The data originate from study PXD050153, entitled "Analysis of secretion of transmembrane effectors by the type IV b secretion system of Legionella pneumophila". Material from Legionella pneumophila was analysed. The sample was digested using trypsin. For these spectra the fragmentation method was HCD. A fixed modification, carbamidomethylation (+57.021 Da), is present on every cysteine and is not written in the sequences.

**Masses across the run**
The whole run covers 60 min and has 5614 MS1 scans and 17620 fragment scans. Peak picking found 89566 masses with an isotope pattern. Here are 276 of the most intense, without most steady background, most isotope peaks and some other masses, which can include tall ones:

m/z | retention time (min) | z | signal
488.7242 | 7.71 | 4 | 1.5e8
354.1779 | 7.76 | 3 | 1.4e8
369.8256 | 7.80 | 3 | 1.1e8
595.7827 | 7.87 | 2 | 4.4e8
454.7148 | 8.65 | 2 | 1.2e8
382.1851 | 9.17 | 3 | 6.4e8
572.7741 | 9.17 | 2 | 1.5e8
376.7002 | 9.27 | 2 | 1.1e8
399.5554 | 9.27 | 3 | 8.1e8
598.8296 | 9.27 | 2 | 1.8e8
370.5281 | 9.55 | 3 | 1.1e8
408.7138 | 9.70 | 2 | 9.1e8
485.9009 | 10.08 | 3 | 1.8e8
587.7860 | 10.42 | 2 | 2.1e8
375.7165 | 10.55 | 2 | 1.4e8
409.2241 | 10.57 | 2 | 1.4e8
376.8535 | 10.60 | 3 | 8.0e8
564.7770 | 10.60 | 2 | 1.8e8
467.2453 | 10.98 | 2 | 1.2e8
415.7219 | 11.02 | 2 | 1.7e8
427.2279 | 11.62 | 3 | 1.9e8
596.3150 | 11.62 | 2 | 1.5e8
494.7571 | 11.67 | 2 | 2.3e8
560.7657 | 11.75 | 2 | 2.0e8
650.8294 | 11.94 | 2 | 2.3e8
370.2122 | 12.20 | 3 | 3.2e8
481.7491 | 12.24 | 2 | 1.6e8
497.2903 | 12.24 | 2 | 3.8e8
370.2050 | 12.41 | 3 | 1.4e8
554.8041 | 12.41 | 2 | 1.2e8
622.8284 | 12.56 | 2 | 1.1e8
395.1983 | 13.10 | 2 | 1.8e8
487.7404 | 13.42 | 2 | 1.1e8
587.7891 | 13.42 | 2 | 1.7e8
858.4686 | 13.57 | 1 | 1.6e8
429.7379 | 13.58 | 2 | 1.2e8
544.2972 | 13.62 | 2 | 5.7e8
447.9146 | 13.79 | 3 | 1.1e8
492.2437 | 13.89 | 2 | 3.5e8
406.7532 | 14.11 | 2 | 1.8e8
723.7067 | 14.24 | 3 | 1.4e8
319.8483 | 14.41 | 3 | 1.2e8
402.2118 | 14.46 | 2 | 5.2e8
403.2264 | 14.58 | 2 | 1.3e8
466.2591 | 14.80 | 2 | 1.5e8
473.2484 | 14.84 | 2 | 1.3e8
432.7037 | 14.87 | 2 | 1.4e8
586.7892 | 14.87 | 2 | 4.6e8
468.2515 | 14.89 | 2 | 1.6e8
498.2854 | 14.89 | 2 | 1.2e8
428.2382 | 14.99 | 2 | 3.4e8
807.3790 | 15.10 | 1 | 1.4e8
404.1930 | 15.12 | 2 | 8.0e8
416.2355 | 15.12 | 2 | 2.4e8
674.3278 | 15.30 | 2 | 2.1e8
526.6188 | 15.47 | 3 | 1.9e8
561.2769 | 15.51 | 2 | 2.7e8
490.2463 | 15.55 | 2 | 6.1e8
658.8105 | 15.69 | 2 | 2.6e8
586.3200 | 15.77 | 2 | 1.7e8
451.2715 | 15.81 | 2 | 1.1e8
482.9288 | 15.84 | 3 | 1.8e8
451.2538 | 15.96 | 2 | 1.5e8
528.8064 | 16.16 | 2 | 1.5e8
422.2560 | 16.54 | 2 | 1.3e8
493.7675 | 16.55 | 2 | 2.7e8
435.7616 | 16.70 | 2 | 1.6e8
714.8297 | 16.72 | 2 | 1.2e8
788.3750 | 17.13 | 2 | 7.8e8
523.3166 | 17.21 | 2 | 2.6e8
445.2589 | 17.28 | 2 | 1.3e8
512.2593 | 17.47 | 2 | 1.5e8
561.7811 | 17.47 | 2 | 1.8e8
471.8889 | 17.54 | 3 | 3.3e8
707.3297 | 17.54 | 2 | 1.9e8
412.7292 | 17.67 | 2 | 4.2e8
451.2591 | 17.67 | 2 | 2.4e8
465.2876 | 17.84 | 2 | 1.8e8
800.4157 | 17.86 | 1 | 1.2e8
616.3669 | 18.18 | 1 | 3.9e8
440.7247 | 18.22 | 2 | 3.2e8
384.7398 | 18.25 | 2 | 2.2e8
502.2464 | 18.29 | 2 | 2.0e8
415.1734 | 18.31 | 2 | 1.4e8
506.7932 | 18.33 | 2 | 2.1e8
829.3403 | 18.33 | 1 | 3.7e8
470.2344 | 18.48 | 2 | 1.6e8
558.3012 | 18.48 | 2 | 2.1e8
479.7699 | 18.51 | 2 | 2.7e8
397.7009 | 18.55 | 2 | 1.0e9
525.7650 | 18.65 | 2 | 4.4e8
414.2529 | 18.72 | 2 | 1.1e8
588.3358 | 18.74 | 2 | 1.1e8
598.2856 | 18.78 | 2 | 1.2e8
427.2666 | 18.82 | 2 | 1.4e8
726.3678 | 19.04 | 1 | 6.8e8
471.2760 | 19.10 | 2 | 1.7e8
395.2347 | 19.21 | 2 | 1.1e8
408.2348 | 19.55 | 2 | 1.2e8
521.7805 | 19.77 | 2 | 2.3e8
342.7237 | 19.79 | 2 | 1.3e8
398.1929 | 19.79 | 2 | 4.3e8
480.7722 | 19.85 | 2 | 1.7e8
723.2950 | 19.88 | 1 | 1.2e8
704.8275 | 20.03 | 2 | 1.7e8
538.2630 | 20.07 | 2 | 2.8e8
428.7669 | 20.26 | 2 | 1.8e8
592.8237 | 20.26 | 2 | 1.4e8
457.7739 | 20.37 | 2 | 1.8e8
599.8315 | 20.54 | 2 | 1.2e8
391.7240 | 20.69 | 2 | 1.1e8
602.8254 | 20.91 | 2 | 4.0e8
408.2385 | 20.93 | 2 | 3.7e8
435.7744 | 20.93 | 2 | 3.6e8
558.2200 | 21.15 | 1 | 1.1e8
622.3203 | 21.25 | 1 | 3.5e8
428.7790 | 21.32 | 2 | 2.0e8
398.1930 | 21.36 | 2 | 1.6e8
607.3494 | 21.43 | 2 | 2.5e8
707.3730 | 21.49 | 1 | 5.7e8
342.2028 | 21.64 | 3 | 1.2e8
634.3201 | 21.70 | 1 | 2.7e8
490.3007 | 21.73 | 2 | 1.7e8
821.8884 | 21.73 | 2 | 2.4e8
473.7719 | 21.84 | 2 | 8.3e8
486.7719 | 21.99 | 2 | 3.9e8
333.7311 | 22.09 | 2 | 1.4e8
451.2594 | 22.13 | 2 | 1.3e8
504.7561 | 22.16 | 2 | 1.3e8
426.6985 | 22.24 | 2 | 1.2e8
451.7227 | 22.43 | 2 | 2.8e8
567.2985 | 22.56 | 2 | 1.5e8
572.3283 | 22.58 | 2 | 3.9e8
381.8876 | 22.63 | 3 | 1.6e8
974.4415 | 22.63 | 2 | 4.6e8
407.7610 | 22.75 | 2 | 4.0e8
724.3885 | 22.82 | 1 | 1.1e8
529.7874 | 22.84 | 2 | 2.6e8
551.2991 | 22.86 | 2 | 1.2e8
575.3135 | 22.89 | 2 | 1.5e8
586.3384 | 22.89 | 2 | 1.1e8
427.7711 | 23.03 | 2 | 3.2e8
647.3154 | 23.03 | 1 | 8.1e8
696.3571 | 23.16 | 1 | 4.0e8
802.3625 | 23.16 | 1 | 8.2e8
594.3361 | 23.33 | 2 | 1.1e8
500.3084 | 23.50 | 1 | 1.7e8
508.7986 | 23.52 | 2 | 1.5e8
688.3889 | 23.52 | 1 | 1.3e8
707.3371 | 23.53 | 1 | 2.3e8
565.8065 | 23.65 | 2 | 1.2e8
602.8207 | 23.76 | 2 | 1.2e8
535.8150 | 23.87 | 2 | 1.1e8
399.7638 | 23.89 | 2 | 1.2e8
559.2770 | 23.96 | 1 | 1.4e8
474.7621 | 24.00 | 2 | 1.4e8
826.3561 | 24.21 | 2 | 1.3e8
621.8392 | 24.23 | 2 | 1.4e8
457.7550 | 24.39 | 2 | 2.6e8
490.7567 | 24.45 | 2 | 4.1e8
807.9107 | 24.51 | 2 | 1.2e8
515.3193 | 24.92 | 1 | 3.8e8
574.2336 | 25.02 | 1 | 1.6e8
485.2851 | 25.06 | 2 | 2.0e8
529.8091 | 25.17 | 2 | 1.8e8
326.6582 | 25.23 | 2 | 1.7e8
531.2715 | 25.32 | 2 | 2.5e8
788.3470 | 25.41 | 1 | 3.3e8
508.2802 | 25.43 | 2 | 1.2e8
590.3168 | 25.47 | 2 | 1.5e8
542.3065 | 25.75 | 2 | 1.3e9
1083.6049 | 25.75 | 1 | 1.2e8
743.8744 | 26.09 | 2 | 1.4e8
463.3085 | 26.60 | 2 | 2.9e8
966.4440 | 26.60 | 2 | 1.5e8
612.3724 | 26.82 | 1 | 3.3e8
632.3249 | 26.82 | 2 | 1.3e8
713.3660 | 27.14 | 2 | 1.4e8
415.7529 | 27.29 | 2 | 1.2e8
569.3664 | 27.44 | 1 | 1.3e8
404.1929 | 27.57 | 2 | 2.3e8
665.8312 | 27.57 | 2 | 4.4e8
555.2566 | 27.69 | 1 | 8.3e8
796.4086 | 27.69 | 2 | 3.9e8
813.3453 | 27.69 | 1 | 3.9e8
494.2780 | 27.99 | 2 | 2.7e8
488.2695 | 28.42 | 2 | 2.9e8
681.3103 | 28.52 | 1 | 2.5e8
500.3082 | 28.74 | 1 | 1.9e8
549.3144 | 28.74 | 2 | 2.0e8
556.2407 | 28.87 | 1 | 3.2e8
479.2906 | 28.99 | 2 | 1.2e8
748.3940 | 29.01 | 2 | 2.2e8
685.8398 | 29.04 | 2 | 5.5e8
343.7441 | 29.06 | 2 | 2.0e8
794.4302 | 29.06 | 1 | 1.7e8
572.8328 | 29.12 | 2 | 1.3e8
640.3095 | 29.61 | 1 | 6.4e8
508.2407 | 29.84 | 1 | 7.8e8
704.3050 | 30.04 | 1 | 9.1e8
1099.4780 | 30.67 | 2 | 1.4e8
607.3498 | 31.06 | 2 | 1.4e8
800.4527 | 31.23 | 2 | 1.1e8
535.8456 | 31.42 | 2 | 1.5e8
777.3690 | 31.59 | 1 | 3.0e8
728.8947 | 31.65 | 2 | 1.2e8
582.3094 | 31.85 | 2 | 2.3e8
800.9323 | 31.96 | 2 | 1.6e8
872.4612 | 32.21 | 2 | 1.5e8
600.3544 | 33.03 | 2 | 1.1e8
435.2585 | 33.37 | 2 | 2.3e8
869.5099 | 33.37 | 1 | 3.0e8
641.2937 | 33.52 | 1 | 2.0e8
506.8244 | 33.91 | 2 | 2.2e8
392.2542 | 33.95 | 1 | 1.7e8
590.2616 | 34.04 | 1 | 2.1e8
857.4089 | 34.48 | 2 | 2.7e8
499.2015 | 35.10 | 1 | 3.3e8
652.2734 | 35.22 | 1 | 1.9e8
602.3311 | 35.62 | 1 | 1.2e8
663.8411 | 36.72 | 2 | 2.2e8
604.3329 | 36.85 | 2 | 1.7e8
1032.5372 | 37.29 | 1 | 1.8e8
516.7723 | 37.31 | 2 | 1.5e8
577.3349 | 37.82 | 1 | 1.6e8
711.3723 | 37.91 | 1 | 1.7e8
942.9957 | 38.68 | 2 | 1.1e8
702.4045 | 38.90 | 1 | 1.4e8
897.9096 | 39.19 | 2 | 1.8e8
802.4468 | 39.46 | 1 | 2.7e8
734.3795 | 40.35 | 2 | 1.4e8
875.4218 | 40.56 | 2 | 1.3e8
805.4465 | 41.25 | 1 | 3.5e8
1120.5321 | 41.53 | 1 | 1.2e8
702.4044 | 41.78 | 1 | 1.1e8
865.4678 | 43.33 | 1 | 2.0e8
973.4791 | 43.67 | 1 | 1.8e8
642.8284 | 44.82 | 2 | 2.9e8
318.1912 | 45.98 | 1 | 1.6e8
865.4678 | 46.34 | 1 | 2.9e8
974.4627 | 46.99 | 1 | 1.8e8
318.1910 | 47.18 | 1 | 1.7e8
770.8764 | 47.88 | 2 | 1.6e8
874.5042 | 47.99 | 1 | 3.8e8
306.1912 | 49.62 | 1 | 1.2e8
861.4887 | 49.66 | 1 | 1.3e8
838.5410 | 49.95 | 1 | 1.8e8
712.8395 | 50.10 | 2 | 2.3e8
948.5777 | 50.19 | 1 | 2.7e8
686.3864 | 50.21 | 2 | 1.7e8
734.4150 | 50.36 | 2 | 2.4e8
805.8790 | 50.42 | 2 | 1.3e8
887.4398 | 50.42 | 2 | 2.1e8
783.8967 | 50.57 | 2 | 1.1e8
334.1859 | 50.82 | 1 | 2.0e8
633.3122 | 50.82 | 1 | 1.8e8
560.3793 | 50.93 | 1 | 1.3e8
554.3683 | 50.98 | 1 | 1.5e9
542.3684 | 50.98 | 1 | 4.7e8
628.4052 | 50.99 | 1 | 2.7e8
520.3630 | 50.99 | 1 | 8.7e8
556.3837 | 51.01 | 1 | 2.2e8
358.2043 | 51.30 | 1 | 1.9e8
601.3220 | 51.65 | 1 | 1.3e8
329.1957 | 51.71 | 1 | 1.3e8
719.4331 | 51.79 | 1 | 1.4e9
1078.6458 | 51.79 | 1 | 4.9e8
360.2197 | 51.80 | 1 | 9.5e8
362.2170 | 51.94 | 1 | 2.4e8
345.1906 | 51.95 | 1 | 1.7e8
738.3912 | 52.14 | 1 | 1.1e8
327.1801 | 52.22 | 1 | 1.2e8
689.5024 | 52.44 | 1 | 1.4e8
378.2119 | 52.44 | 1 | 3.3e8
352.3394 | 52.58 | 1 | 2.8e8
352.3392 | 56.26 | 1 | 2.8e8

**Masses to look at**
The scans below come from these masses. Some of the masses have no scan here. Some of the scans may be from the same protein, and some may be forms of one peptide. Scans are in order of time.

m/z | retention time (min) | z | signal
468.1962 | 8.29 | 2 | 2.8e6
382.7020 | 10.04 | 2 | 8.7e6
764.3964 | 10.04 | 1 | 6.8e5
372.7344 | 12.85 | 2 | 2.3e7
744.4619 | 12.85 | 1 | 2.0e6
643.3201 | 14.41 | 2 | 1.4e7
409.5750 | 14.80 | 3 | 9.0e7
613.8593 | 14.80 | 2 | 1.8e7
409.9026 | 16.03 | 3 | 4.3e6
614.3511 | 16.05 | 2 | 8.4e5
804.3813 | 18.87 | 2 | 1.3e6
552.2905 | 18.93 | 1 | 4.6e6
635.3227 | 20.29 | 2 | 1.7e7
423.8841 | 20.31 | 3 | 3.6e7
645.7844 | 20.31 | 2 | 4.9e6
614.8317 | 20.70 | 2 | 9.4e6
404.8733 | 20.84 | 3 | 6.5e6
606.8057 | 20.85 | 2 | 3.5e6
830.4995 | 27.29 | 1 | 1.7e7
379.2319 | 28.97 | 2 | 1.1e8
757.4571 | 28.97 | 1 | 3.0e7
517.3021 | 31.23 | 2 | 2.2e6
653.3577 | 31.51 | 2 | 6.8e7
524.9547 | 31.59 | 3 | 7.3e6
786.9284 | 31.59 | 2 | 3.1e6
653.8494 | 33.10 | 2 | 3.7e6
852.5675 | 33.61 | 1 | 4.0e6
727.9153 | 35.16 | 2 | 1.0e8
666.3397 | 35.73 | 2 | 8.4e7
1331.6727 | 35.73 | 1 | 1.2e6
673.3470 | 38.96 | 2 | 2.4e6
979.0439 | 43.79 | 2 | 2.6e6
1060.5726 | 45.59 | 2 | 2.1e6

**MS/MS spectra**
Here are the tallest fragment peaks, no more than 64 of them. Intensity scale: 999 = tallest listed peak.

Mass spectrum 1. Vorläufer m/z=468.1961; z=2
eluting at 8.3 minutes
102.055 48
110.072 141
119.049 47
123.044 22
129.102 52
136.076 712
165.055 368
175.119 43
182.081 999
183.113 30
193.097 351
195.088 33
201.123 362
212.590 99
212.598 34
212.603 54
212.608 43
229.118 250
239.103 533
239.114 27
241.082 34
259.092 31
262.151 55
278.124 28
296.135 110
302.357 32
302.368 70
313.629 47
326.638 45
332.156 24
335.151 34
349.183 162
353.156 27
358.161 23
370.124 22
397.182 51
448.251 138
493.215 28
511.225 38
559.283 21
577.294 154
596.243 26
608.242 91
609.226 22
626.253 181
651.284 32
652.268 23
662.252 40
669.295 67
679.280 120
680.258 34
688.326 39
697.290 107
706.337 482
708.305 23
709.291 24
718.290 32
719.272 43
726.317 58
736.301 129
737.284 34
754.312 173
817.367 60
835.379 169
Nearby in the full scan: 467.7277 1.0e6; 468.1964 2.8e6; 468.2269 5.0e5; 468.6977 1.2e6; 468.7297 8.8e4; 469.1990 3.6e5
Match: TGHTNDAGY, probability 0.99
Identified fragments:
110.072: imm(H)
136.076: imm(Y)
182.081: y1
195.088: internal GH
239.103: y2
239.114: internal HT
278.124: b3-H2O
296.135: b3
313.629: b6++
353.156: internal HTN
397.182: b4
493.215: b5-H2O
511.225: b5
608.242: b6-H2O
609.226: b6-NH3
626.253: b6
669.295: a7
679.280: b7-H2O
680.258: b7-NH3
697.290: b7
726.317: a8
736.301: b8-H2O
737.284: b8-NH3
754.312: b8

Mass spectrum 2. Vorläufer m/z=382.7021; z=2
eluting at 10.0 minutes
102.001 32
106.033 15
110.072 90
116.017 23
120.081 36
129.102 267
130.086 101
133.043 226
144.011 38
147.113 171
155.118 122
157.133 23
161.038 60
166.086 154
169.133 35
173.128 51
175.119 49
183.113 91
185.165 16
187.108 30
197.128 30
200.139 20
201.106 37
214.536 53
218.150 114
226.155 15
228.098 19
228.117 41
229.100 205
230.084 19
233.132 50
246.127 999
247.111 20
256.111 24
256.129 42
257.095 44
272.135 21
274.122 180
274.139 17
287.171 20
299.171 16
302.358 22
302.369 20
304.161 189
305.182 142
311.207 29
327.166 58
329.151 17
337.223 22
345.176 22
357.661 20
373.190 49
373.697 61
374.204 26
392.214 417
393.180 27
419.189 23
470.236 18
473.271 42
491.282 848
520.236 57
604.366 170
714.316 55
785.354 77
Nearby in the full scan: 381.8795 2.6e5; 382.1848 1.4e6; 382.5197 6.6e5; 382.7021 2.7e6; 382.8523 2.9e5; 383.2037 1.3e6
Match: CLVSSAK, probability 0.99
Identified fragments:
129.102: y1-H2O
130.086: y1-NH3
133.043: a1
147.113: y1
187.108: internal VS
200.139: y2-H2O
218.150: y2
246.127: a2
256.111: b2-H2O
256.129: internal VSS-H2O
274.122: b2
274.139: internal VSS
287.171: y3-H2O
305.182: y3
345.176: internal VSSA
373.190: b3
373.697: p-H2O++
374.204: y4-H2O
392.214: y4
473.271: y5-H2O
491.282: y5
604.366: y6

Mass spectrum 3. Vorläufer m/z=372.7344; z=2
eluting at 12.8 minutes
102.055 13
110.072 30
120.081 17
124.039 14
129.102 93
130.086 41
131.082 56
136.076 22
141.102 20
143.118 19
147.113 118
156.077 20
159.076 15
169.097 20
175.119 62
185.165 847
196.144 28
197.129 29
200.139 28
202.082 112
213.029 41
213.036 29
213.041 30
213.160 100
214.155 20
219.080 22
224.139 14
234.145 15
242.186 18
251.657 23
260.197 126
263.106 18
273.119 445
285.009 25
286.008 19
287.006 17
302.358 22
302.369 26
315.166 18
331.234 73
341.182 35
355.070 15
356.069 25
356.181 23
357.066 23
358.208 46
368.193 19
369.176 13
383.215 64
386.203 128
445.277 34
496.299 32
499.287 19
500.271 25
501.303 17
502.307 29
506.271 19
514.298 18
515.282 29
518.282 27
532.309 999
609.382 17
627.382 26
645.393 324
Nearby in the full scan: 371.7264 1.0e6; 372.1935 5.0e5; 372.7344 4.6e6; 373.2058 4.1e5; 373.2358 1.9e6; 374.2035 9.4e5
Match: VISNALK, probability 0.99
Identified fragments:
129.102: y1-H2O
130.086: y1-NH3
147.113: y1
185.165: a2
202.082: internal SN
213.160: b2
242.186: y2-H2O
260.197: y2
273.119: internal SNA
315.166: internal ISN
331.234: y3
386.203: internal ISNA
445.277: y4
514.298: y5-H2O
515.282: y5-NH3
532.309: y5
627.382: y6-H2O
645.393: y6

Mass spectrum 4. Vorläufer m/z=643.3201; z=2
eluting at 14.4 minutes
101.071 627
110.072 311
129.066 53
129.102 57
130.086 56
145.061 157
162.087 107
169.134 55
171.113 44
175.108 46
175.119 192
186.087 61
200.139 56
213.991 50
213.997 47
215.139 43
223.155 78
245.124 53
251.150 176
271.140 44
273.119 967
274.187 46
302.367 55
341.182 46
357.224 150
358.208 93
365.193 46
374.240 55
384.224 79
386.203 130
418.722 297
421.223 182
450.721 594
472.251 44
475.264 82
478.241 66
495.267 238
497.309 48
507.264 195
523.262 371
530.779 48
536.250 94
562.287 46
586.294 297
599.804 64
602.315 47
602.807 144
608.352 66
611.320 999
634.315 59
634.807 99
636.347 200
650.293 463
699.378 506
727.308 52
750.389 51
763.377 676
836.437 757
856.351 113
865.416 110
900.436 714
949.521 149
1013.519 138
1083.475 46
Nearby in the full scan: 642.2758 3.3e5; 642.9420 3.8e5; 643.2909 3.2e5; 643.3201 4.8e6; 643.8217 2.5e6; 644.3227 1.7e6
Match: SGQIHLNDM[+15.9949]VR, probability 0.99
Identified fragments:
101.071: imm(Q)
110.072: imm(H)
145.061: b2
175.119: y1
186.087: internal GQ
223.155: internal IH-CO
245.124: a3
251.150: internal IH
273.119: b3
274.187: y2
357.224: y3-CH4SO
358.208: a4
365.193: internal HLN
386.203: b4
418.722: y7-CH4SO++
421.223: y3
450.721: y7++
472.251: y4-CH4SO
475.264: y8-CH4SO++
495.267: a5
507.264: y8++
523.262: b5
536.250: y4
562.287: y9-H2O++
586.294: y5-CH4SO
599.804: y10++
608.352: a6
611.320: p-CH4SO++
634.315: p-H2O++
634.807: p-NH3++
636.347: b6
650.293: y5
699.378: y6-CH4SO
750.389: b7
763.377: y6
836.437: y7-CH4SO
865.416: b8
900.436: y7
949.521: y8-CH4SO
1013.519: y8

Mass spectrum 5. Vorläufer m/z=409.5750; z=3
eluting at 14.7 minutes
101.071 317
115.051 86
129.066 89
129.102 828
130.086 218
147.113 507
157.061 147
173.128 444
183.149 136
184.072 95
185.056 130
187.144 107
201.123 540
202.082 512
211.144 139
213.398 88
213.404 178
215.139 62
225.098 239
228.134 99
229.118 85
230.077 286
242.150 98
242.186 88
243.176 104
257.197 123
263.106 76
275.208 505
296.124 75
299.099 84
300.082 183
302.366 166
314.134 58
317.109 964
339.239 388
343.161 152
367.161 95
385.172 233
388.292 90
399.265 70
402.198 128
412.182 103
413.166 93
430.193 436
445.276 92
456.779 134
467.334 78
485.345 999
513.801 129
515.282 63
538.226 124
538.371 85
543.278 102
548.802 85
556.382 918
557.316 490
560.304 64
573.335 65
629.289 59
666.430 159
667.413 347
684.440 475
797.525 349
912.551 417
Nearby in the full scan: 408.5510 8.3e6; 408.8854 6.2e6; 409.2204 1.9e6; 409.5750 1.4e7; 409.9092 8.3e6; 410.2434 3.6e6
Match: ISNDLQAPIKK, probability 0.99
Identified fragments:
101.071: imm(Q)
129.102: y1-H2O
130.086: y1-NH3
147.113: y1
173.128: a2
183.149: internal PI-CO
184.072: internal SN-H2O
201.123: b2
202.082: internal SN
211.144: internal PI
229.118: internal DL
230.077: internal ND
242.150: internal LQ
242.186: internal IK
243.176: y4++
257.197: y2-H2O
275.208: y2
299.099: internal SND-H2O
317.109: internal SND
339.239: internal PIK
343.161: internal NDL
388.292: y3
399.265: y7++
402.198: a4
412.182: b4-H2O
413.166: b4-NH3
430.193: b4
456.779: y8++
467.334: y4-H2O
485.345: y4
513.801: y9++
515.282: a5
543.278: b5
548.802: y10-NH3++
556.382: y5
557.316: y10++
667.413: y6-NH3
684.440: y6
797.525: y7
912.551: y8

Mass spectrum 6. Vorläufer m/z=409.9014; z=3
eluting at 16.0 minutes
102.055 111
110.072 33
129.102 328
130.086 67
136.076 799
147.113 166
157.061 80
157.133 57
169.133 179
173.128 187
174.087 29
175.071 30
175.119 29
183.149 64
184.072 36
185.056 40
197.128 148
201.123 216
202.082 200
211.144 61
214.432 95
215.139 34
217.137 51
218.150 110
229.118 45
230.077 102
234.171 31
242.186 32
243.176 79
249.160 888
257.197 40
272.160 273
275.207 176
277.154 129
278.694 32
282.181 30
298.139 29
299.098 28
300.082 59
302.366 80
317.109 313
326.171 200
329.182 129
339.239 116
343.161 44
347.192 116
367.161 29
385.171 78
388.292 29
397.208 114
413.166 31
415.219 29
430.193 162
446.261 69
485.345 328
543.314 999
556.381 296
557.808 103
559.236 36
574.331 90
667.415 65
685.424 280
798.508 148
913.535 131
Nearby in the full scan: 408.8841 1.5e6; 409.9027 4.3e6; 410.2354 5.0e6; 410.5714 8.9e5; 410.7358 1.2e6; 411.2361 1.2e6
Relative to scan 5, the neutral mass is about 0.98 Da heavier. The peaks in common include scan 5's b2, b4, y1, y2, y3, y4, y4++ and y5. Shifted by that mass, divided by the ion's charge: that scan's y6 to 685.424, y7 to 798.508, y8 to 913.535, y10++ to 557.808.
Match: ISNDLQ[+0.9840]APIKK, probability 0.99
Identified fragments:
129.102: y1-H2O
130.086: y1-NH3
147.113: y1
173.128: a2
201.123: b2
243.176: y4++
257.197: y2-H2O
275.207: y2
278.694: y5++
282.181: internal API
298.139: b3-NH3
299.098: internal SND-H2O
317.109: internal SND
339.239: internal PIK
343.161: internal NDL
388.292: y3
413.166: b4-NH3
430.193: b4
485.345: y4
556.381: y5
557.808: y10++
685.424: y6
798.508: y7
913.535: y8

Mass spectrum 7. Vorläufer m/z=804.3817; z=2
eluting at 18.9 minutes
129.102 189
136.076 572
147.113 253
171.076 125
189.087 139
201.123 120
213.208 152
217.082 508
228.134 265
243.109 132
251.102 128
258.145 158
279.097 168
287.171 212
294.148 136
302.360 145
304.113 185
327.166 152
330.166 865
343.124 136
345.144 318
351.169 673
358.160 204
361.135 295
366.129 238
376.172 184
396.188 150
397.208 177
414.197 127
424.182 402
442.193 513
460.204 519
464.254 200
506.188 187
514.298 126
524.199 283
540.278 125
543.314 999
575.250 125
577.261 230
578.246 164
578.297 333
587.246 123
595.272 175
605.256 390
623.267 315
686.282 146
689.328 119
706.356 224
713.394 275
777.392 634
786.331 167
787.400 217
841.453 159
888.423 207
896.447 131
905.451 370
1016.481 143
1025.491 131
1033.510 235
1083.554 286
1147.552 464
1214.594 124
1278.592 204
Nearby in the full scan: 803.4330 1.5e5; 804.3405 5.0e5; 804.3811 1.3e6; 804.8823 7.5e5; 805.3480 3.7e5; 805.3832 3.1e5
Match: TDIMNQQAQNLGM[+15.9949]K, probability 0.99
Identified fragments:
129.102: y1-H2O
147.113: y1
189.087: a2
217.082: b2
287.171: y3-CH4SO
294.148: y2
330.166: b3
351.169: y3
464.254: y4
514.298: y5-CH4SO
575.250: b5
578.297: y5
686.282: b6-NH3
689.328: y6-NH3
706.356: y6
713.394: y7-CH4SO
777.392: y7
841.453: y8-CH4SO
888.423: y8-NH3
905.451: y8
1016.481: y9-NH3
1033.510: y9
1083.554: y10-CH4SO
1147.552: y10
1214.594: y11-CH4SO
1278.592: y11

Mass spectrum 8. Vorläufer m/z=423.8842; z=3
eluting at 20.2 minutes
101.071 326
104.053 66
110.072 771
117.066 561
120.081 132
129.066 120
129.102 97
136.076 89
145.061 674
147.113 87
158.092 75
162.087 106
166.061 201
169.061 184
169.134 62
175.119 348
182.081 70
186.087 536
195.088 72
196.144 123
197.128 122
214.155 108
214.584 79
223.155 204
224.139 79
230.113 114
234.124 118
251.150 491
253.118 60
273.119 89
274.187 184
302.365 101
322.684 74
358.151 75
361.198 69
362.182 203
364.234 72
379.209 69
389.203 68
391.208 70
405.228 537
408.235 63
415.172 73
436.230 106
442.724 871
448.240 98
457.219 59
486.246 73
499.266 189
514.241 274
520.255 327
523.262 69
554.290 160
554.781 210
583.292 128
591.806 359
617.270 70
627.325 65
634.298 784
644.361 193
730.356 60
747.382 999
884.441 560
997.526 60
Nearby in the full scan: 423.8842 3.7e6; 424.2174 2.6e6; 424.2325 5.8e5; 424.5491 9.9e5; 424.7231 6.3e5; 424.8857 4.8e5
Compared with scan 4, the neutral mass is about 15.99 Da lighter. Recurring here: scan 4's b2, b3, b5, y1 and y2. Shifted by that mass: scan 4's y3 to 405.228, y4 to 520.255, y5 to 634.298, y6 to 747.382, y7 to 884.441.
Match: SGQIHLNDMVR, probability 0.99
Identified fragments:
101.071: imm(Q)
104.053: imm(M)
110.072: imm(H)
117.066: a2
145.061: b2
158.092: y1-NH3
175.119: y1
186.087: internal GQ
223.155: internal IH-CO
251.150: internal IH
273.119: b3
274.187: y2
364.234: internal IHL
379.209: internal QIH
405.228: y3
436.230: internal GQIH
442.724: y7++
499.266: y8++
520.255: y4
523.262: b5
554.290: y9-H2O++
554.781: y9-NH3++
583.292: y10-NH3++
591.806: y10++
617.270: y5-NH3
634.298: y5
730.356: y6-NH3
747.382: y6
884.441: y7
997.526: y8

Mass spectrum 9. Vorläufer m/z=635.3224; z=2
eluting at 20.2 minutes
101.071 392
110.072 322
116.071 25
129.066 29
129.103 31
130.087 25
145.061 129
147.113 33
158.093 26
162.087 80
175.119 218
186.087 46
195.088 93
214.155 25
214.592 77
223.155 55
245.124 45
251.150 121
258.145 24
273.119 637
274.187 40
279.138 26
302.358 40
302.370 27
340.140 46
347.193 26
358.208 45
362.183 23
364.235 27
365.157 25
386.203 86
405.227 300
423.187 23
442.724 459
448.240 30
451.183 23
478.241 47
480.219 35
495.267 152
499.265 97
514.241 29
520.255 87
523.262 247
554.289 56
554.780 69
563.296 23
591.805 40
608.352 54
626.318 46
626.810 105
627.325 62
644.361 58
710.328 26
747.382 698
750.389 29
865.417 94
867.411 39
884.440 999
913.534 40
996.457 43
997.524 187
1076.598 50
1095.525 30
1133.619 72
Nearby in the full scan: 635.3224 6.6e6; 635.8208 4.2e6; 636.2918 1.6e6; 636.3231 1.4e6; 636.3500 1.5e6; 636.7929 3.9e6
The same neutral mass as scan 8, in a different charge state and at about the same time. Recurring here: that scan's y3, y4, y6, y7, y7++, y8, y8++ and y10++.
Match: SGQIHLNDMVR, probability 0.99
Identified fragments:
101.071: imm(Q)
110.072: imm(H)
145.061: b2
158.093: y1-NH3
175.119: y1
186.087: internal GQ
223.155: internal IH-CO
245.124: a3
251.150: internal IH
273.119: b3
274.187: y2
358.208: a4
364.235: internal IHL
386.203: b4
405.227: y3
442.724: y7++
480.219: internal HLND
495.267: a5
499.265: y8++
520.255: y4
523.262: b5
554.289: y9-H2O++
554.780: y9-NH3++
563.296: y9++
591.805: y10++
626.318: p-H2O++
626.810: p-NH3++
747.382: y6
750.389: b7
865.417: b8
867.411: y7-NH3
884.440: y7
996.457: b9
997.524: y8
1095.525: b10

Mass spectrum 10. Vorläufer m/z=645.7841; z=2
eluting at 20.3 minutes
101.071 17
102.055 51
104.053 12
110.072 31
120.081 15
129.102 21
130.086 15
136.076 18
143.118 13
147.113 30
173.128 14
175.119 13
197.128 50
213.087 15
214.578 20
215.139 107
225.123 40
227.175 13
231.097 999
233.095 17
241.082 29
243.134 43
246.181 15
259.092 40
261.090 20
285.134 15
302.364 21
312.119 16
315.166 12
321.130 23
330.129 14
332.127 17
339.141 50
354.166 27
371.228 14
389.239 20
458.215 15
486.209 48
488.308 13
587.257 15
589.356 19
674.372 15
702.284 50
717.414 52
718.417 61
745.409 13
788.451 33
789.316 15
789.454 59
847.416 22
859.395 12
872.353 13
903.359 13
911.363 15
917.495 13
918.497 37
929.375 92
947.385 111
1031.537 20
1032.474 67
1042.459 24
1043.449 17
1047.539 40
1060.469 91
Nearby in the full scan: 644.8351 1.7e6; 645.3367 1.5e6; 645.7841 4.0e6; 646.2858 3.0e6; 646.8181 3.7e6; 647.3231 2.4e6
Match: NSHFTDSTGLPD, probability 0.99
Identified fragments:
110.072: imm(H)
120.081: imm(F)
213.087: y2-H2O
231.097: y2
285.134: internal HF
321.130: b3-H2O
339.141: b3
458.215: a4
486.209: b4
587.257: b5
702.284: b6
789.316: b7
872.353: b8-H2O
929.375: b9-H2O
947.385: b9
1032.474: a10
1042.459: b10-H2O
1043.449: b10-NH3
1060.469: b10

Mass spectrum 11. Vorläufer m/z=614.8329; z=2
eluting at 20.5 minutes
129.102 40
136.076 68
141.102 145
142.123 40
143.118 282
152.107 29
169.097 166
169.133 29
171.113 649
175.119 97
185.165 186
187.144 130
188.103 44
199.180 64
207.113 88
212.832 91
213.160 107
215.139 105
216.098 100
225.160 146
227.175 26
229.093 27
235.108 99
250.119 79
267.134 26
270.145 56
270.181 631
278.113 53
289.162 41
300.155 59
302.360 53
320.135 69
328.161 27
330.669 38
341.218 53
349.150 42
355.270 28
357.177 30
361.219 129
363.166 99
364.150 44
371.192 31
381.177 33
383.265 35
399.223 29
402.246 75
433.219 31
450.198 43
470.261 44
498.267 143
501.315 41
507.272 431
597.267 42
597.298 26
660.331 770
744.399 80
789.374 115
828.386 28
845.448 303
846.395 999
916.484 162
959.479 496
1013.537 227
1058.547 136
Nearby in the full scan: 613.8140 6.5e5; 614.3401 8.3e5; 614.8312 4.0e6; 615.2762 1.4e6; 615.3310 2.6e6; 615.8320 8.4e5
Match: AVVLGEPSDSVR, probability 0.99
Identified fragments:
143.118: a2
171.113: b2
175.119: y1
185.165: internal VL-CO
213.160: internal VL
270.181: b3
300.155: internal LGE
330.669: y6++
355.270: a4
361.219: y3
383.265: b4
399.223: internal VLGE
660.331: y6
789.374: y7
828.386: y8-H2O
846.395: y8
959.479: y9
1058.547: y10

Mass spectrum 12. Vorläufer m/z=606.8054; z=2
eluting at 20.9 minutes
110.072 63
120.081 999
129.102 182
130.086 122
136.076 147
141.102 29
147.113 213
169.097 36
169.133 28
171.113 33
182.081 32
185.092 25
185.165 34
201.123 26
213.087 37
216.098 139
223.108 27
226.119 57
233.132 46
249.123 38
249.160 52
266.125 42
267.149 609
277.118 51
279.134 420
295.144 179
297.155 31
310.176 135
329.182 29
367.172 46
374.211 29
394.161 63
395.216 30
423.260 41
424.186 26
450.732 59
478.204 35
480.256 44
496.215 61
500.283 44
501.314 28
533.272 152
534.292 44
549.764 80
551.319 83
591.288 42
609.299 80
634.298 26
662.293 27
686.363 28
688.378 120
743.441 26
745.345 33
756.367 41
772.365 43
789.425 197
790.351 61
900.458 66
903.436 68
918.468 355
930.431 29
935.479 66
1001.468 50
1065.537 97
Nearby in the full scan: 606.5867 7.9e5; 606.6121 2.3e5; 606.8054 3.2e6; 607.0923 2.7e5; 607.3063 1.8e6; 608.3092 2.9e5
Match: FFETHQLYK, probability 0.99
Identified fragments:
110.072: imm(H)
120.081: imm(F)
129.102: y1-H2O
130.086: y1-NH3
136.076: imm(Y)
147.113: y1
249.123: internal FE-CO
266.125: internal HQ
267.149: a2
277.118: internal FE
295.144: b2
310.176: y2
367.172: internal THQ
395.216: y6++
423.260: y3
424.186: b3
450.732: y7-H2O++
480.256: internal THQL
496.215: internal ETHQ
533.272: y8++
534.292: y4-NH3
551.319: y4
634.298: a5
662.293: b5
688.378: y5
789.425: y6
790.351: b6
900.458: y7-H2O
903.436: b7
918.468: y7
1065.537: y8

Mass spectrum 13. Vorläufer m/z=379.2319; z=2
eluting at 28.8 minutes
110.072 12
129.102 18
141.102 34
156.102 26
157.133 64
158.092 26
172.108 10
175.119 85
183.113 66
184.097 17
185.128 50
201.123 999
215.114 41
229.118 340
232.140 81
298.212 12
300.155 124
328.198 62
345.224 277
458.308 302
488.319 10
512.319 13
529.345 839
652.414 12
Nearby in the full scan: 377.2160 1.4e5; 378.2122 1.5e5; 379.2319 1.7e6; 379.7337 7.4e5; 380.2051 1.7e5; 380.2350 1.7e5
Match: DLAILGR, probability 0.99
Identified fragments:
157.133: internal LA-CO
158.092: y1-NH3
175.119: y1
185.128: internal LA
201.123: a2
215.114: y2-NH3
229.118: b2
232.140: y2
298.212: internal LAI
300.155: b3
328.198: y3-NH3
345.224: y3
458.308: y4
512.319: y5-NH3
529.345: y5

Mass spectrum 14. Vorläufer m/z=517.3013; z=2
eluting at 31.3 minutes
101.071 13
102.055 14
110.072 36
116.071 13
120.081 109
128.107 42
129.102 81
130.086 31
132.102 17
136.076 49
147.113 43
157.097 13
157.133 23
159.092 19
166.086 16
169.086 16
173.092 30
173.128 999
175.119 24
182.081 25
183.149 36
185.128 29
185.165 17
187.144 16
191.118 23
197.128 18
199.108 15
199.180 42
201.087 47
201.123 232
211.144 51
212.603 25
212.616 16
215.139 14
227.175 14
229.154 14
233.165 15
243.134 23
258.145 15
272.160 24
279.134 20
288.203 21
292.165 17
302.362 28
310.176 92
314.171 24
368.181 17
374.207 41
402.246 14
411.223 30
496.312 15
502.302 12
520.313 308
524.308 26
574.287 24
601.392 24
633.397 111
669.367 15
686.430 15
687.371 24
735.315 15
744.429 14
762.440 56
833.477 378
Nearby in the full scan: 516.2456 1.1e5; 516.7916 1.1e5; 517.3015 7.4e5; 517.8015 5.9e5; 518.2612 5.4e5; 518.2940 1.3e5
Match: SIAELPLYK, probability 0.50; or SIAEIPLYK, probability 0.50
These differ only by I and L, which have the same mass.
Identified fragments (first sequence):
102.055: imm(E)
129.102: y1-H2O
130.086: y1-NH3
136.076: imm(Y)
147.113: y1
157.133: internal IA-CO
173.092: internal AE-CO
173.128: a2
183.149: internal LP-CO
185.128: internal IA
201.087: internal AE
201.123: b2
211.144: internal LP
215.139: internal EL-CO
243.134: internal EL
272.160: b3
292.165: y2-H2O
310.176: y2
314.171: internal IAE
374.207: internal PLY
411.223: internal AELP
502.302: y4-H2O
520.313: y4
633.397: y5
744.429: y6-H2O
762.440: y6
833.477: y7

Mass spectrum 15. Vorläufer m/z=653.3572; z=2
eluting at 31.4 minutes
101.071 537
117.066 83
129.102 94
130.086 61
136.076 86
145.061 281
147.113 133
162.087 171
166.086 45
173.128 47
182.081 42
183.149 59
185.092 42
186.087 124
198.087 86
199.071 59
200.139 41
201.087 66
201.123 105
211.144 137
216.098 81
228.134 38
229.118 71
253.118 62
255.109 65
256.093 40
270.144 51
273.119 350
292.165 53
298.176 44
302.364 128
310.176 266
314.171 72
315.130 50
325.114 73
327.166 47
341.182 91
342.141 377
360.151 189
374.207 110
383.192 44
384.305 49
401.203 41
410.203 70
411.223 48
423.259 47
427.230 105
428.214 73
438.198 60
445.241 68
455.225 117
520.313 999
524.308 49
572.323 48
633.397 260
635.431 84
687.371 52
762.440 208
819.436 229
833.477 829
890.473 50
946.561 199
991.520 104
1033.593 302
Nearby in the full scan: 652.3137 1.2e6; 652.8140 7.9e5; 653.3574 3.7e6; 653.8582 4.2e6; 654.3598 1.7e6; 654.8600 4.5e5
Match: SGQSIAELPLYK, probability 0.60; or SGQSIAEIPLYK, probability 0.35
These differ only by I and L, which have the same mass.
Identified fragments (first sequence):
101.071: imm(Q)
117.066: a2
129.102: y1-H2O
130.086: y1-NH3
136.076: imm(Y)
145.061: b2
147.113: y1
173.128: internal SI-CO
183.149: internal LP-CO
186.087: internal GQ
198.087: internal QS-H2O
201.087: internal AE
201.123: internal SI
211.144: internal LP
216.098: internal QS
255.109: b3-H2O
256.093: b3-NH3
273.119: b3
292.165: y2-H2O
310.176: y2
314.171: internal IAE
342.141: b4-H2O
360.151: b4
374.207: internal PLY
401.203: internal SIAE
411.223: internal AELP
423.259: y3
455.225: b5-H2O
520.313: y4
572.323: y10-H2O++
633.397: y5
762.440: y6
833.477: y7
946.561: y8
1033.593: y9

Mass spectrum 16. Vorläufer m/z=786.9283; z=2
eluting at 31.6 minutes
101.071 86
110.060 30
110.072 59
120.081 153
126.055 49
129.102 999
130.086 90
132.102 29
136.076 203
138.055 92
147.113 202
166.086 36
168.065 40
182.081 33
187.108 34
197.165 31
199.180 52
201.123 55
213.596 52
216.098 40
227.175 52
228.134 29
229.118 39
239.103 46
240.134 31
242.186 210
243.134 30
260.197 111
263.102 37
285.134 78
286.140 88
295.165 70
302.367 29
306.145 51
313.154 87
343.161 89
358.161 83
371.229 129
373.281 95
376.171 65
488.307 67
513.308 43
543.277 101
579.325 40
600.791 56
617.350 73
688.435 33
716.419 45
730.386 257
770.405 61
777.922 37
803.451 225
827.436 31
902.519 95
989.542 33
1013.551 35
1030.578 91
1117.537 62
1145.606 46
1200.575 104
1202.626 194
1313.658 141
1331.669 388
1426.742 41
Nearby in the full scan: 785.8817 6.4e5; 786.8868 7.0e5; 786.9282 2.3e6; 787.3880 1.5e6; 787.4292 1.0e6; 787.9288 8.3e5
Match: IKEGDQVSVEDLLK, probability 0.99
Identified fragments:
101.071: imm(Q)
129.102: y1-H2O
130.086: y1-NH3
147.113: y1
187.108: internal VS
199.180: internal LL-CO
201.123: internal VE-CO
227.175: internal LL
228.134: internal QV
229.118: internal VE
242.186: b2
260.197: y2
343.161: internal DQV
358.161: internal EDL
371.229: b3
373.281: y3
488.307: y4
543.277: b5
600.791: b11++
617.350: y5
716.419: y6
730.386: y13++
770.405: b7
777.922: p-H2O++
803.451: y7
902.519: y8
1013.551: y9-NH3
1030.578: y9
1145.606: y10
1200.575: b11
1202.626: y11
1313.658: b12
1331.669: y12
1426.742: b13

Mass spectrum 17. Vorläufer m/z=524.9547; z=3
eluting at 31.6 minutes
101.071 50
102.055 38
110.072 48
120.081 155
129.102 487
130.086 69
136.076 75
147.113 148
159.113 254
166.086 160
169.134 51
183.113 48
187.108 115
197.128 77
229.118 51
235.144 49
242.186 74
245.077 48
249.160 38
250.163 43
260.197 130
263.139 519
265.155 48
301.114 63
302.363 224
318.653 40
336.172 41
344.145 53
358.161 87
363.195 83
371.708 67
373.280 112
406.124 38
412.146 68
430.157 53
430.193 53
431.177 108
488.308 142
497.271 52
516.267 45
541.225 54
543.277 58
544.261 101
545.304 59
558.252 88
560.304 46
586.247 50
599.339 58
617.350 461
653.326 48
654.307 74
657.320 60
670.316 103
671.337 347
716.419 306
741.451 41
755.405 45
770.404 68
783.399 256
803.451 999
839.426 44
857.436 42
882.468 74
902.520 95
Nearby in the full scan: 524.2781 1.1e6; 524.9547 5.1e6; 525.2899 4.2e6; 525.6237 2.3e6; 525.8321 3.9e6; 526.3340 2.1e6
Same neutral mass as scan 16, at another charge and at about the same time. The peaks in common include that scan's y1, y2, y3, y4, y5, y6, y7 and y8.
Match: IKEGDQVSVEDLLK, probability 0.99
Identified fragments:
101.071: imm(Q)
102.055: imm(E)
129.102: y1-H2O
130.086: y1-NH3
147.113: y1
159.113: internal VS-CO
187.108: internal VS
229.118: internal VE
242.186: b2
245.077: internal ED
260.197: y2
263.139: b5-H2O++
301.114: internal GDQ
336.172: b6++
344.145: internal VED
358.161: internal EDL
373.280: y3
430.157: internal EGDQ
430.193: internal KEGD
431.177: internal SVED
488.308: y4
543.277: b5
599.339: y5-H2O
617.350: y5
653.326: b6-H2O
654.307: b6-NH3
671.337: b6
716.419: y6
770.404: b7
803.451: y7
839.426: b8-H2O
857.436: b8
902.520: y8

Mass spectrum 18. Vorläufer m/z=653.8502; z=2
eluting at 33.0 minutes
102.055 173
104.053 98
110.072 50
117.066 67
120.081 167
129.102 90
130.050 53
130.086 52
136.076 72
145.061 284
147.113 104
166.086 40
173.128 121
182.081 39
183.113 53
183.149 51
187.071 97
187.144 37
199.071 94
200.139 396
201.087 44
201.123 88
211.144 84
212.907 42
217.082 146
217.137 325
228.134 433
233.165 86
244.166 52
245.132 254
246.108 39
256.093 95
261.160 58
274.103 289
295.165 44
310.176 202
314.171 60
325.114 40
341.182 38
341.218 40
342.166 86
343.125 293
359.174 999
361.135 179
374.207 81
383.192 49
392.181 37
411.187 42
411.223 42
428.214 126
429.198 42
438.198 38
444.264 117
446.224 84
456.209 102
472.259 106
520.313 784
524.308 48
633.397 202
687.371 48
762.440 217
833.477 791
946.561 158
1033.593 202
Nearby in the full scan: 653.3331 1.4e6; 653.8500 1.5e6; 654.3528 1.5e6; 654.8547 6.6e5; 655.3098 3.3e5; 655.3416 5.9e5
Match: SGQ[+0.9840]SIAELPLYK, probability 0.50; or SGQ[+0.9840]SIAEIPLYK, probability 0.50
These differ only by I and L, which have the same mass.
Identified fragments (first sequence):
102.055: imm(E)
117.066: a2
129.102: y1-H2O
130.086: y1-NH3
136.076: imm(Y)
145.061: b2
147.113: y1
173.128: internal SI-CO
183.113: internal SI-H2O
183.149: internal LP-CO
187.071: internal GQ[+0.9840]
199.071: internal Q[+0.9840]S-H2O
201.087: internal AE
201.123: internal SI
211.144: internal LP
217.082: internal Q[+0.9840]S
246.108: a3
256.093: b3-H2O
274.103: b3
310.176: y2
314.171: internal IAE
343.125: b4-H2O
361.135: b4
374.207: internal PLY
411.223: internal AELP
456.209: b5-H2O
520.313: y4
633.397: y5
762.440: y6
833.477: y7
946.561: y8
1033.593: y9

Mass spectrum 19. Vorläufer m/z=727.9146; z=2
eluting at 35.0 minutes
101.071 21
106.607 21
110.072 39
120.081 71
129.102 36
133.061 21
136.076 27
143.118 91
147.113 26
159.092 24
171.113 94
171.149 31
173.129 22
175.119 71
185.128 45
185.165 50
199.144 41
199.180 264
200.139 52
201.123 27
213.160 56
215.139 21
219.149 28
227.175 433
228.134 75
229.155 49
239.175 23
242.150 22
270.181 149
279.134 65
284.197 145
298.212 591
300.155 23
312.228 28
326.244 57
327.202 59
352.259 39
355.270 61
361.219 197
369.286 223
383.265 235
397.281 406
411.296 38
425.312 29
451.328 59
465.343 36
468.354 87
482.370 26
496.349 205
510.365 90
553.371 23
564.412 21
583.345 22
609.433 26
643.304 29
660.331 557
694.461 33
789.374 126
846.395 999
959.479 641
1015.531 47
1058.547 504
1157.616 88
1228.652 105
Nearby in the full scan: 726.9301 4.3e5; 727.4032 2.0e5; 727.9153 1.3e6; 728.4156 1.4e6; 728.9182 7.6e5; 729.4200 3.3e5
Relative to scan 11, the neutral mass is about 226.16 Da heavier. Recurring here: scan 11's y1, y3, y6, y7, y8, y9 and y10. Moved by the same mass: that scan's b2 to 397.281 (b4 here), b3 to 496.349 (b5 here), b4 to 609.433 (b6 here).
Match: LLAVVLGEPSDSVR, probability 0.99
Identified fragments:
143.118: internal AV-CO
171.113: internal AV
171.149: internal VV-CO
175.119: y1
185.128: internal LA
185.165: internal VL-CO
199.144: internal VV
199.180: a2
213.160: internal VL
227.175: b2
270.181: internal AVV
284.197: internal LAV
298.212: b3
300.155: internal LGE
312.228: internal VVL
361.219: y3
369.286: a4
383.265: internal LAVV
397.281: b4
468.354: a5
496.349: b5
609.433: b6
643.304: y6-NH3
660.331: y6
789.374: y7
846.395: y8
959.479: y9
1058.547: y10
1157.616: y11
1228.652: y12

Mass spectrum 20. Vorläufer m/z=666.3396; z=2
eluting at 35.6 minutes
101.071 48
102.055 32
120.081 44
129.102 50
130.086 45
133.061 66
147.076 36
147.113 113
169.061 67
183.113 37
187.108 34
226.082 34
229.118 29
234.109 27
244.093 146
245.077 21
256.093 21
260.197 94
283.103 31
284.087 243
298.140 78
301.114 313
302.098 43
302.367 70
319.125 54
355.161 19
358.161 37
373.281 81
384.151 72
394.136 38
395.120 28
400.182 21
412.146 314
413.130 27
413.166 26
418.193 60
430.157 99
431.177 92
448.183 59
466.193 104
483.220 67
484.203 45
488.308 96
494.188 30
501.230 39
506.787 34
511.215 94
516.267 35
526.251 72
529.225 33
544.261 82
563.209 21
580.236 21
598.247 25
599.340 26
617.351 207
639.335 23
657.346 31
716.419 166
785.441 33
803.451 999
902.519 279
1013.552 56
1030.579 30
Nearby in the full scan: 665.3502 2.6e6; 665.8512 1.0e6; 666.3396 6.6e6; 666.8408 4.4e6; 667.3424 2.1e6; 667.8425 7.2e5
Against scan 16, this peptide measures about 241.18 Da lighter. The peaks in common include that scan's y2, y3, y4, y5, y6, y7, y8 and y9. Moved by the same mass: that scan's b5 to 302.098 (b3 here), b7 to 529.225 (b5 here).
Match: EGDQVSVEDLLK, probability 0.99
Identified fragments:
101.071: imm(Q)
102.055: a1
129.102: y1-H2O
130.086: y1-NH3
147.113: y1
169.061: b2-H2O
187.108: internal VS
229.118: internal VE
244.093: internal DQ
245.077: internal ED
260.197: y2
284.087: b3-H2O
301.114: internal GDQ
302.098: b3
358.161: internal EDL
373.281: y3
400.182: internal GDQV
412.146: b4-H2O
413.130: b4-NH3
430.157: b4
431.177: internal SVED
488.308: y4
501.230: a5
506.787: y9-H2O++
511.215: b5-H2O
529.225: b5
598.247: b6-H2O
599.340: y5-H2O
617.351: y5
716.419: y6
785.441: y7-H2O
803.451: y7
902.519: y8
1013.552: y9-NH3
1030.579: y9

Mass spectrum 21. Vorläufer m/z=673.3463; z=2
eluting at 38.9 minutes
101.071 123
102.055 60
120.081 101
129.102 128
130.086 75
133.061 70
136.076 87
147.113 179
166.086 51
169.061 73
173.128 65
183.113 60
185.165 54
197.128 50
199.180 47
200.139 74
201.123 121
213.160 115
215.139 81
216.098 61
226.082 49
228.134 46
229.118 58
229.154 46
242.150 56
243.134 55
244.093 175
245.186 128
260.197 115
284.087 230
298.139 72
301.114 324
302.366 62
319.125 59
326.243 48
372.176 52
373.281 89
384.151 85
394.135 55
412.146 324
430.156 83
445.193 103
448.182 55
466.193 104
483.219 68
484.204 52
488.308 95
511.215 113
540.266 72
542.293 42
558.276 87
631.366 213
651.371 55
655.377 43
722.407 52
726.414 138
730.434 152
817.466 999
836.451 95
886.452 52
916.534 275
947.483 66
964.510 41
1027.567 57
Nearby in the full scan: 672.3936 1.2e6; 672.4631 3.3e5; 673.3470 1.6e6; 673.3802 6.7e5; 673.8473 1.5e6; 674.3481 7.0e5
Relative to scan 20, the neutral mass is about 14.01 Da heavier. The peaks in common include that scan's b4, y1, y2, y3 and y4. Moved by the same mass: that scan's y5 to 631.366, y6 to 730.434, y7 to 817.466, y8 to 916.534.
Match: EGDQVSVE[+14.0157]DLLK, probability 0.90
Identified fragments:
101.071: imm(Q)
102.055: a1
129.102: y1-H2O
130.086: y1-NH3
147.113: y1
169.061: b2-H2O
200.139: internal QV-CO
201.123: internal DL-CO
215.139: internal VE[+14.0157]-CO
216.098: internal DQ-CO
228.134: internal QV
229.118: internal DL
243.134: internal VE[+14.0157]
244.093: internal DQ
260.197: y2
284.087: b3-H2O
301.114: internal GDQ
372.176: internal E[+14.0157]DL
373.281: y3
412.146: b4-H2O
430.156: b4
445.193: internal SVE[+14.0157]D
488.308: y4
511.215: b5-H2O
631.366: y5
730.434: y6
817.466: y7
916.534: y8
1027.567: y9-NH3

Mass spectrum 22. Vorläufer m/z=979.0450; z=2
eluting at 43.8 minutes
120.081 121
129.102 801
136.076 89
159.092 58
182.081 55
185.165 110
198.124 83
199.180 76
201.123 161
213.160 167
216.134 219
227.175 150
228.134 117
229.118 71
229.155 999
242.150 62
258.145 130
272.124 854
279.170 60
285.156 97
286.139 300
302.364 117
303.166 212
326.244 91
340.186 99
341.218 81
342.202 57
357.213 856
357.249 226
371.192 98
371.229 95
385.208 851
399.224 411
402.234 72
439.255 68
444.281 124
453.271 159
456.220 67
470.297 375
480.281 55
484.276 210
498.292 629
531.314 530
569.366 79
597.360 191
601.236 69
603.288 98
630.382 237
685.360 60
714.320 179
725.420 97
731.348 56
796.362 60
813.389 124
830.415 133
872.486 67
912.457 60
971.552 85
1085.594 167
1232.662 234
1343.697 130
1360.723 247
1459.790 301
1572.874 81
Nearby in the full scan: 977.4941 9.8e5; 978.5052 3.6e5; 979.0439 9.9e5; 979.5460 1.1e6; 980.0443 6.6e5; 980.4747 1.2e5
Match: VGDIIVQFNNNIVSSKPL, probability 0.99
Identified fragments:
120.081: imm(F)
129.102: a2
185.165: internal IV-CO
198.124: internal SK-H2O
199.180: internal II-CO
201.123: internal DI-CO
213.160: internal IV
216.134: internal SK
227.175: internal II
228.134: internal VQ
229.118: internal DI
229.155: y2
272.124: b3
285.156: internal SSK-H2O
286.139: internal GDI
303.166: internal SSK
326.244: internal IIV
341.218: internal IVQ
342.202: internal DII
357.213: a4
357.249: y3
385.208: b4
399.224: internal GDII
402.234: internal VSSK
444.281: y4
456.220: internal NNNI
470.297: a5
480.281: b5-H2O
498.292: b5
531.314: y5
569.366: a6
597.360: b6
630.382: y6
725.420: b7
872.486: b8
971.552: y9
1085.594: y10
1232.662: y11
1343.697: y12-NH3
1360.723: y12
1459.790: y13
1572.874: y14

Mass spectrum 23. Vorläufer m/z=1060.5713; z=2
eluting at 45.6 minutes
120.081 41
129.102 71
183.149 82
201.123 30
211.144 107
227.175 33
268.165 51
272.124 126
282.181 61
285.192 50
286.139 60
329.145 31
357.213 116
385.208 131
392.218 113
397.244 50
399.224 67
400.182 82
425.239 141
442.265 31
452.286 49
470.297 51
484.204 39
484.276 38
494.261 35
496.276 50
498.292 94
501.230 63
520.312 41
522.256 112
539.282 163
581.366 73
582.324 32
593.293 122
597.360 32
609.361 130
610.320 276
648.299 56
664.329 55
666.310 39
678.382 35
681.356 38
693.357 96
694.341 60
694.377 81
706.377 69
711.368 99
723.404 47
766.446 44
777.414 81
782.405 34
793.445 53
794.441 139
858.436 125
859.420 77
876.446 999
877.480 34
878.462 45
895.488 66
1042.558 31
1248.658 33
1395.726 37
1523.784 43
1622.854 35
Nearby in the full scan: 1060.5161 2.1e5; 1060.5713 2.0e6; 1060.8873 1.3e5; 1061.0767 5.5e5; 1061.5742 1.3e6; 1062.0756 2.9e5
Against scan 22, the neutral mass is about 163.05 Da heavier. Shared peaks include that scan's b3, b4, b5 and b6. Moved by the same mass: scan 22's y2 to 392.218 (y3 here), y3 to 520.312 (y4 here), y5 to 694.377 (y6 here), y6 to 793.445 (y7 here), y10 to 1248.658 (y11 here).
Match: VGDIIVQFNNNIVSSKPLY, probability 0.99
Identified fragments:
120.081: imm(F)
129.102: a2
272.124: b3
357.213: a4
385.208: b4
392.218: y3
470.297: a5
498.292: b5
520.312: y4
597.360: b6
694.377: y6
793.445: y7
1248.658: y11
1395.726: y12
1523.784: y13
1622.854: y14

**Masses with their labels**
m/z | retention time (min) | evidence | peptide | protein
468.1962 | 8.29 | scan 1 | TGHTNDAGY | serine-type D-Ala-D-Ala carboxypeptidase (A0A4T1ZLM0)
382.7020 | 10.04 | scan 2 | CLVSSAK | serine-type D-Ala-D-Ala carboxypeptidase (A0A4T1ZLM0)
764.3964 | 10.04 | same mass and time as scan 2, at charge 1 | CLVSSAK | serine-type D-Ala-D-Ala carboxypeptidase (A0A4T1ZLM0)
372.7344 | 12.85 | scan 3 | VISNALK | serine-type D-Ala-D-Ala carboxypeptidase (A0A4T1ZLM0)
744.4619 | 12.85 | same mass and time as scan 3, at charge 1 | VISNALK | serine-type D-Ala-D-Ala carboxypeptidase (A0A4T1ZLM0)
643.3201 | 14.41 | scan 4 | SGQIHLNDM[+15.9949]VR | serine-type D-Ala-D-Ala carboxypeptidase (A0A4T1ZLM0)
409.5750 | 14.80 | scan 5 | ISNDLQAPIKK | serine-type D-Ala-D-Ala carboxypeptidase (A0A4T1ZLM0)
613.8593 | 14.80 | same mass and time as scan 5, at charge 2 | ISNDLQAPIKK | serine-type D-Ala-D-Ala carboxypeptidase (A0A4T1ZLM0)
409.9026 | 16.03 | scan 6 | ISNDLQ[+0.9840]APIKK | serine-type D-Ala-D-Ala carboxypeptidase (A0A4T1ZLM0)
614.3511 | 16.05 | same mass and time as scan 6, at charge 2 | ISNDLQ[+0.9840]APIKK | serine-type D-Ala-D-Ala carboxypeptidase (A0A4T1ZLM0)
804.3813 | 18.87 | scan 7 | TDIMNQQAQNLGM[+15.9949]K | serine-type D-Ala-D-Ala carboxypeptidase (A0A4T1ZLM0)
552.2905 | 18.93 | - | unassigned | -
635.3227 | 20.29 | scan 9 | SGQIHLNDMVR | serine-type D-Ala-D-Ala carboxypeptidase (A0A4T1ZLM0)
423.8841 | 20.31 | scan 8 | SGQIHLNDMVR | serine-type D-Ala-D-Ala carboxypeptidase (A0A4T1ZLM0)
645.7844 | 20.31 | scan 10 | NSHFTDSTGLPD | serine-type D-Ala-D-Ala carboxypeptidase (A0A4T1ZLM0)
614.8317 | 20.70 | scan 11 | AVVLGEPSDSVR | serine-type D-Ala-D-Ala carboxypeptidase (A0A4T1ZLM0)
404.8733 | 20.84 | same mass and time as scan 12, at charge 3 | FFETHQLYK | serine-type D-Ala-D-Ala carboxypeptidase (A0A4T1ZLM0)
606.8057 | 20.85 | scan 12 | FFETHQLYK | serine-type D-Ala-D-Ala carboxypeptidase (A0A4T1ZLM0)
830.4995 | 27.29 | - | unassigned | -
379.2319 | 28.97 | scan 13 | DLAILGR | serine-type D-Ala-D-Ala carboxypeptidase (A0A4T1ZLM0)
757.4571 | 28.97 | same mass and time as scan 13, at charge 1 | DLAILGR | serine-type D-Ala-D-Ala carboxypeptidase (A0A4T1ZLM0)
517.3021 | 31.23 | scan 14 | SIAELPLYK (I or L uncertain) | serine-type D-Ala-D-Ala carboxypeptidase (A0A4T1ZLM0)
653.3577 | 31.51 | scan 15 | SGQSIAELPLYK (I or L uncertain) | serine-type D-Ala-D-Ala carboxypeptidase (A0A4T1ZLM0)
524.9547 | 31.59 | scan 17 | IKEGDQVSVEDLLK | serine-type D-Ala-D-Ala carboxypeptidase (A0A4T1ZLM0)
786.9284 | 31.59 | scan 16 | IKEGDQVSVEDLLK | serine-type D-Ala-D-Ala carboxypeptidase (A0A4T1ZLM0)
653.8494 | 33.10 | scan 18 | SGQ[+0.9840]SIAELPLYK (I or L uncertain) | serine-type D-Ala-D-Ala carboxypeptidase (A0A4T1ZLM0)
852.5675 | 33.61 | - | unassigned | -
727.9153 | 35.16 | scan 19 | LLAVVLGEPSDSVR | serine-type D-Ala-D-Ala carboxypeptidase (A0A4T1ZLM0)
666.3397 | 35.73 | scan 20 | EGDQVSVEDLLK | serine-type D-Ala-D-Ala carboxypeptidase (A0A4T1ZLM0)
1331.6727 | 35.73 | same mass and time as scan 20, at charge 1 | EGDQVSVEDLLK | serine-type D-Ala-D-Ala carboxypeptidase (A0A4T1ZLM0)
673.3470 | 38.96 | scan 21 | EGDQVSVE[+14.0157]DLLK | serine-type D-Ala-D-Ala carboxypeptidase (A0A4T1ZLM0)
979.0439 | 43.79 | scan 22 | VGDIIVQFNNNIVSSKPL | serine-type D-Ala-D-Ala carboxypeptidase (A0A4T1ZLM0)
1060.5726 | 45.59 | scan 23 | VGDIIVQFNNNIVSSKPLY | serine-type D-Ala-D-Ala carboxypeptidase (A0A4T1ZLM0)

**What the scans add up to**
- Scans 1, 2, 3, 4, 5, 6, 7, 8, 9, 10, 11, 12, 13, 14, 15, 16, 17, 18, 19, 20, 21, 22 and 23: 17 peptides of serine-type D-Ala-D-Ala carboxypeptidase (JBK99_02155, A0A4T1ZLM0). These scans cover residues 116-133, 148-161, 187-212, 221-227, 270-285, 291-304, 318-338, 370-380 and 384-402 of its 430 residues.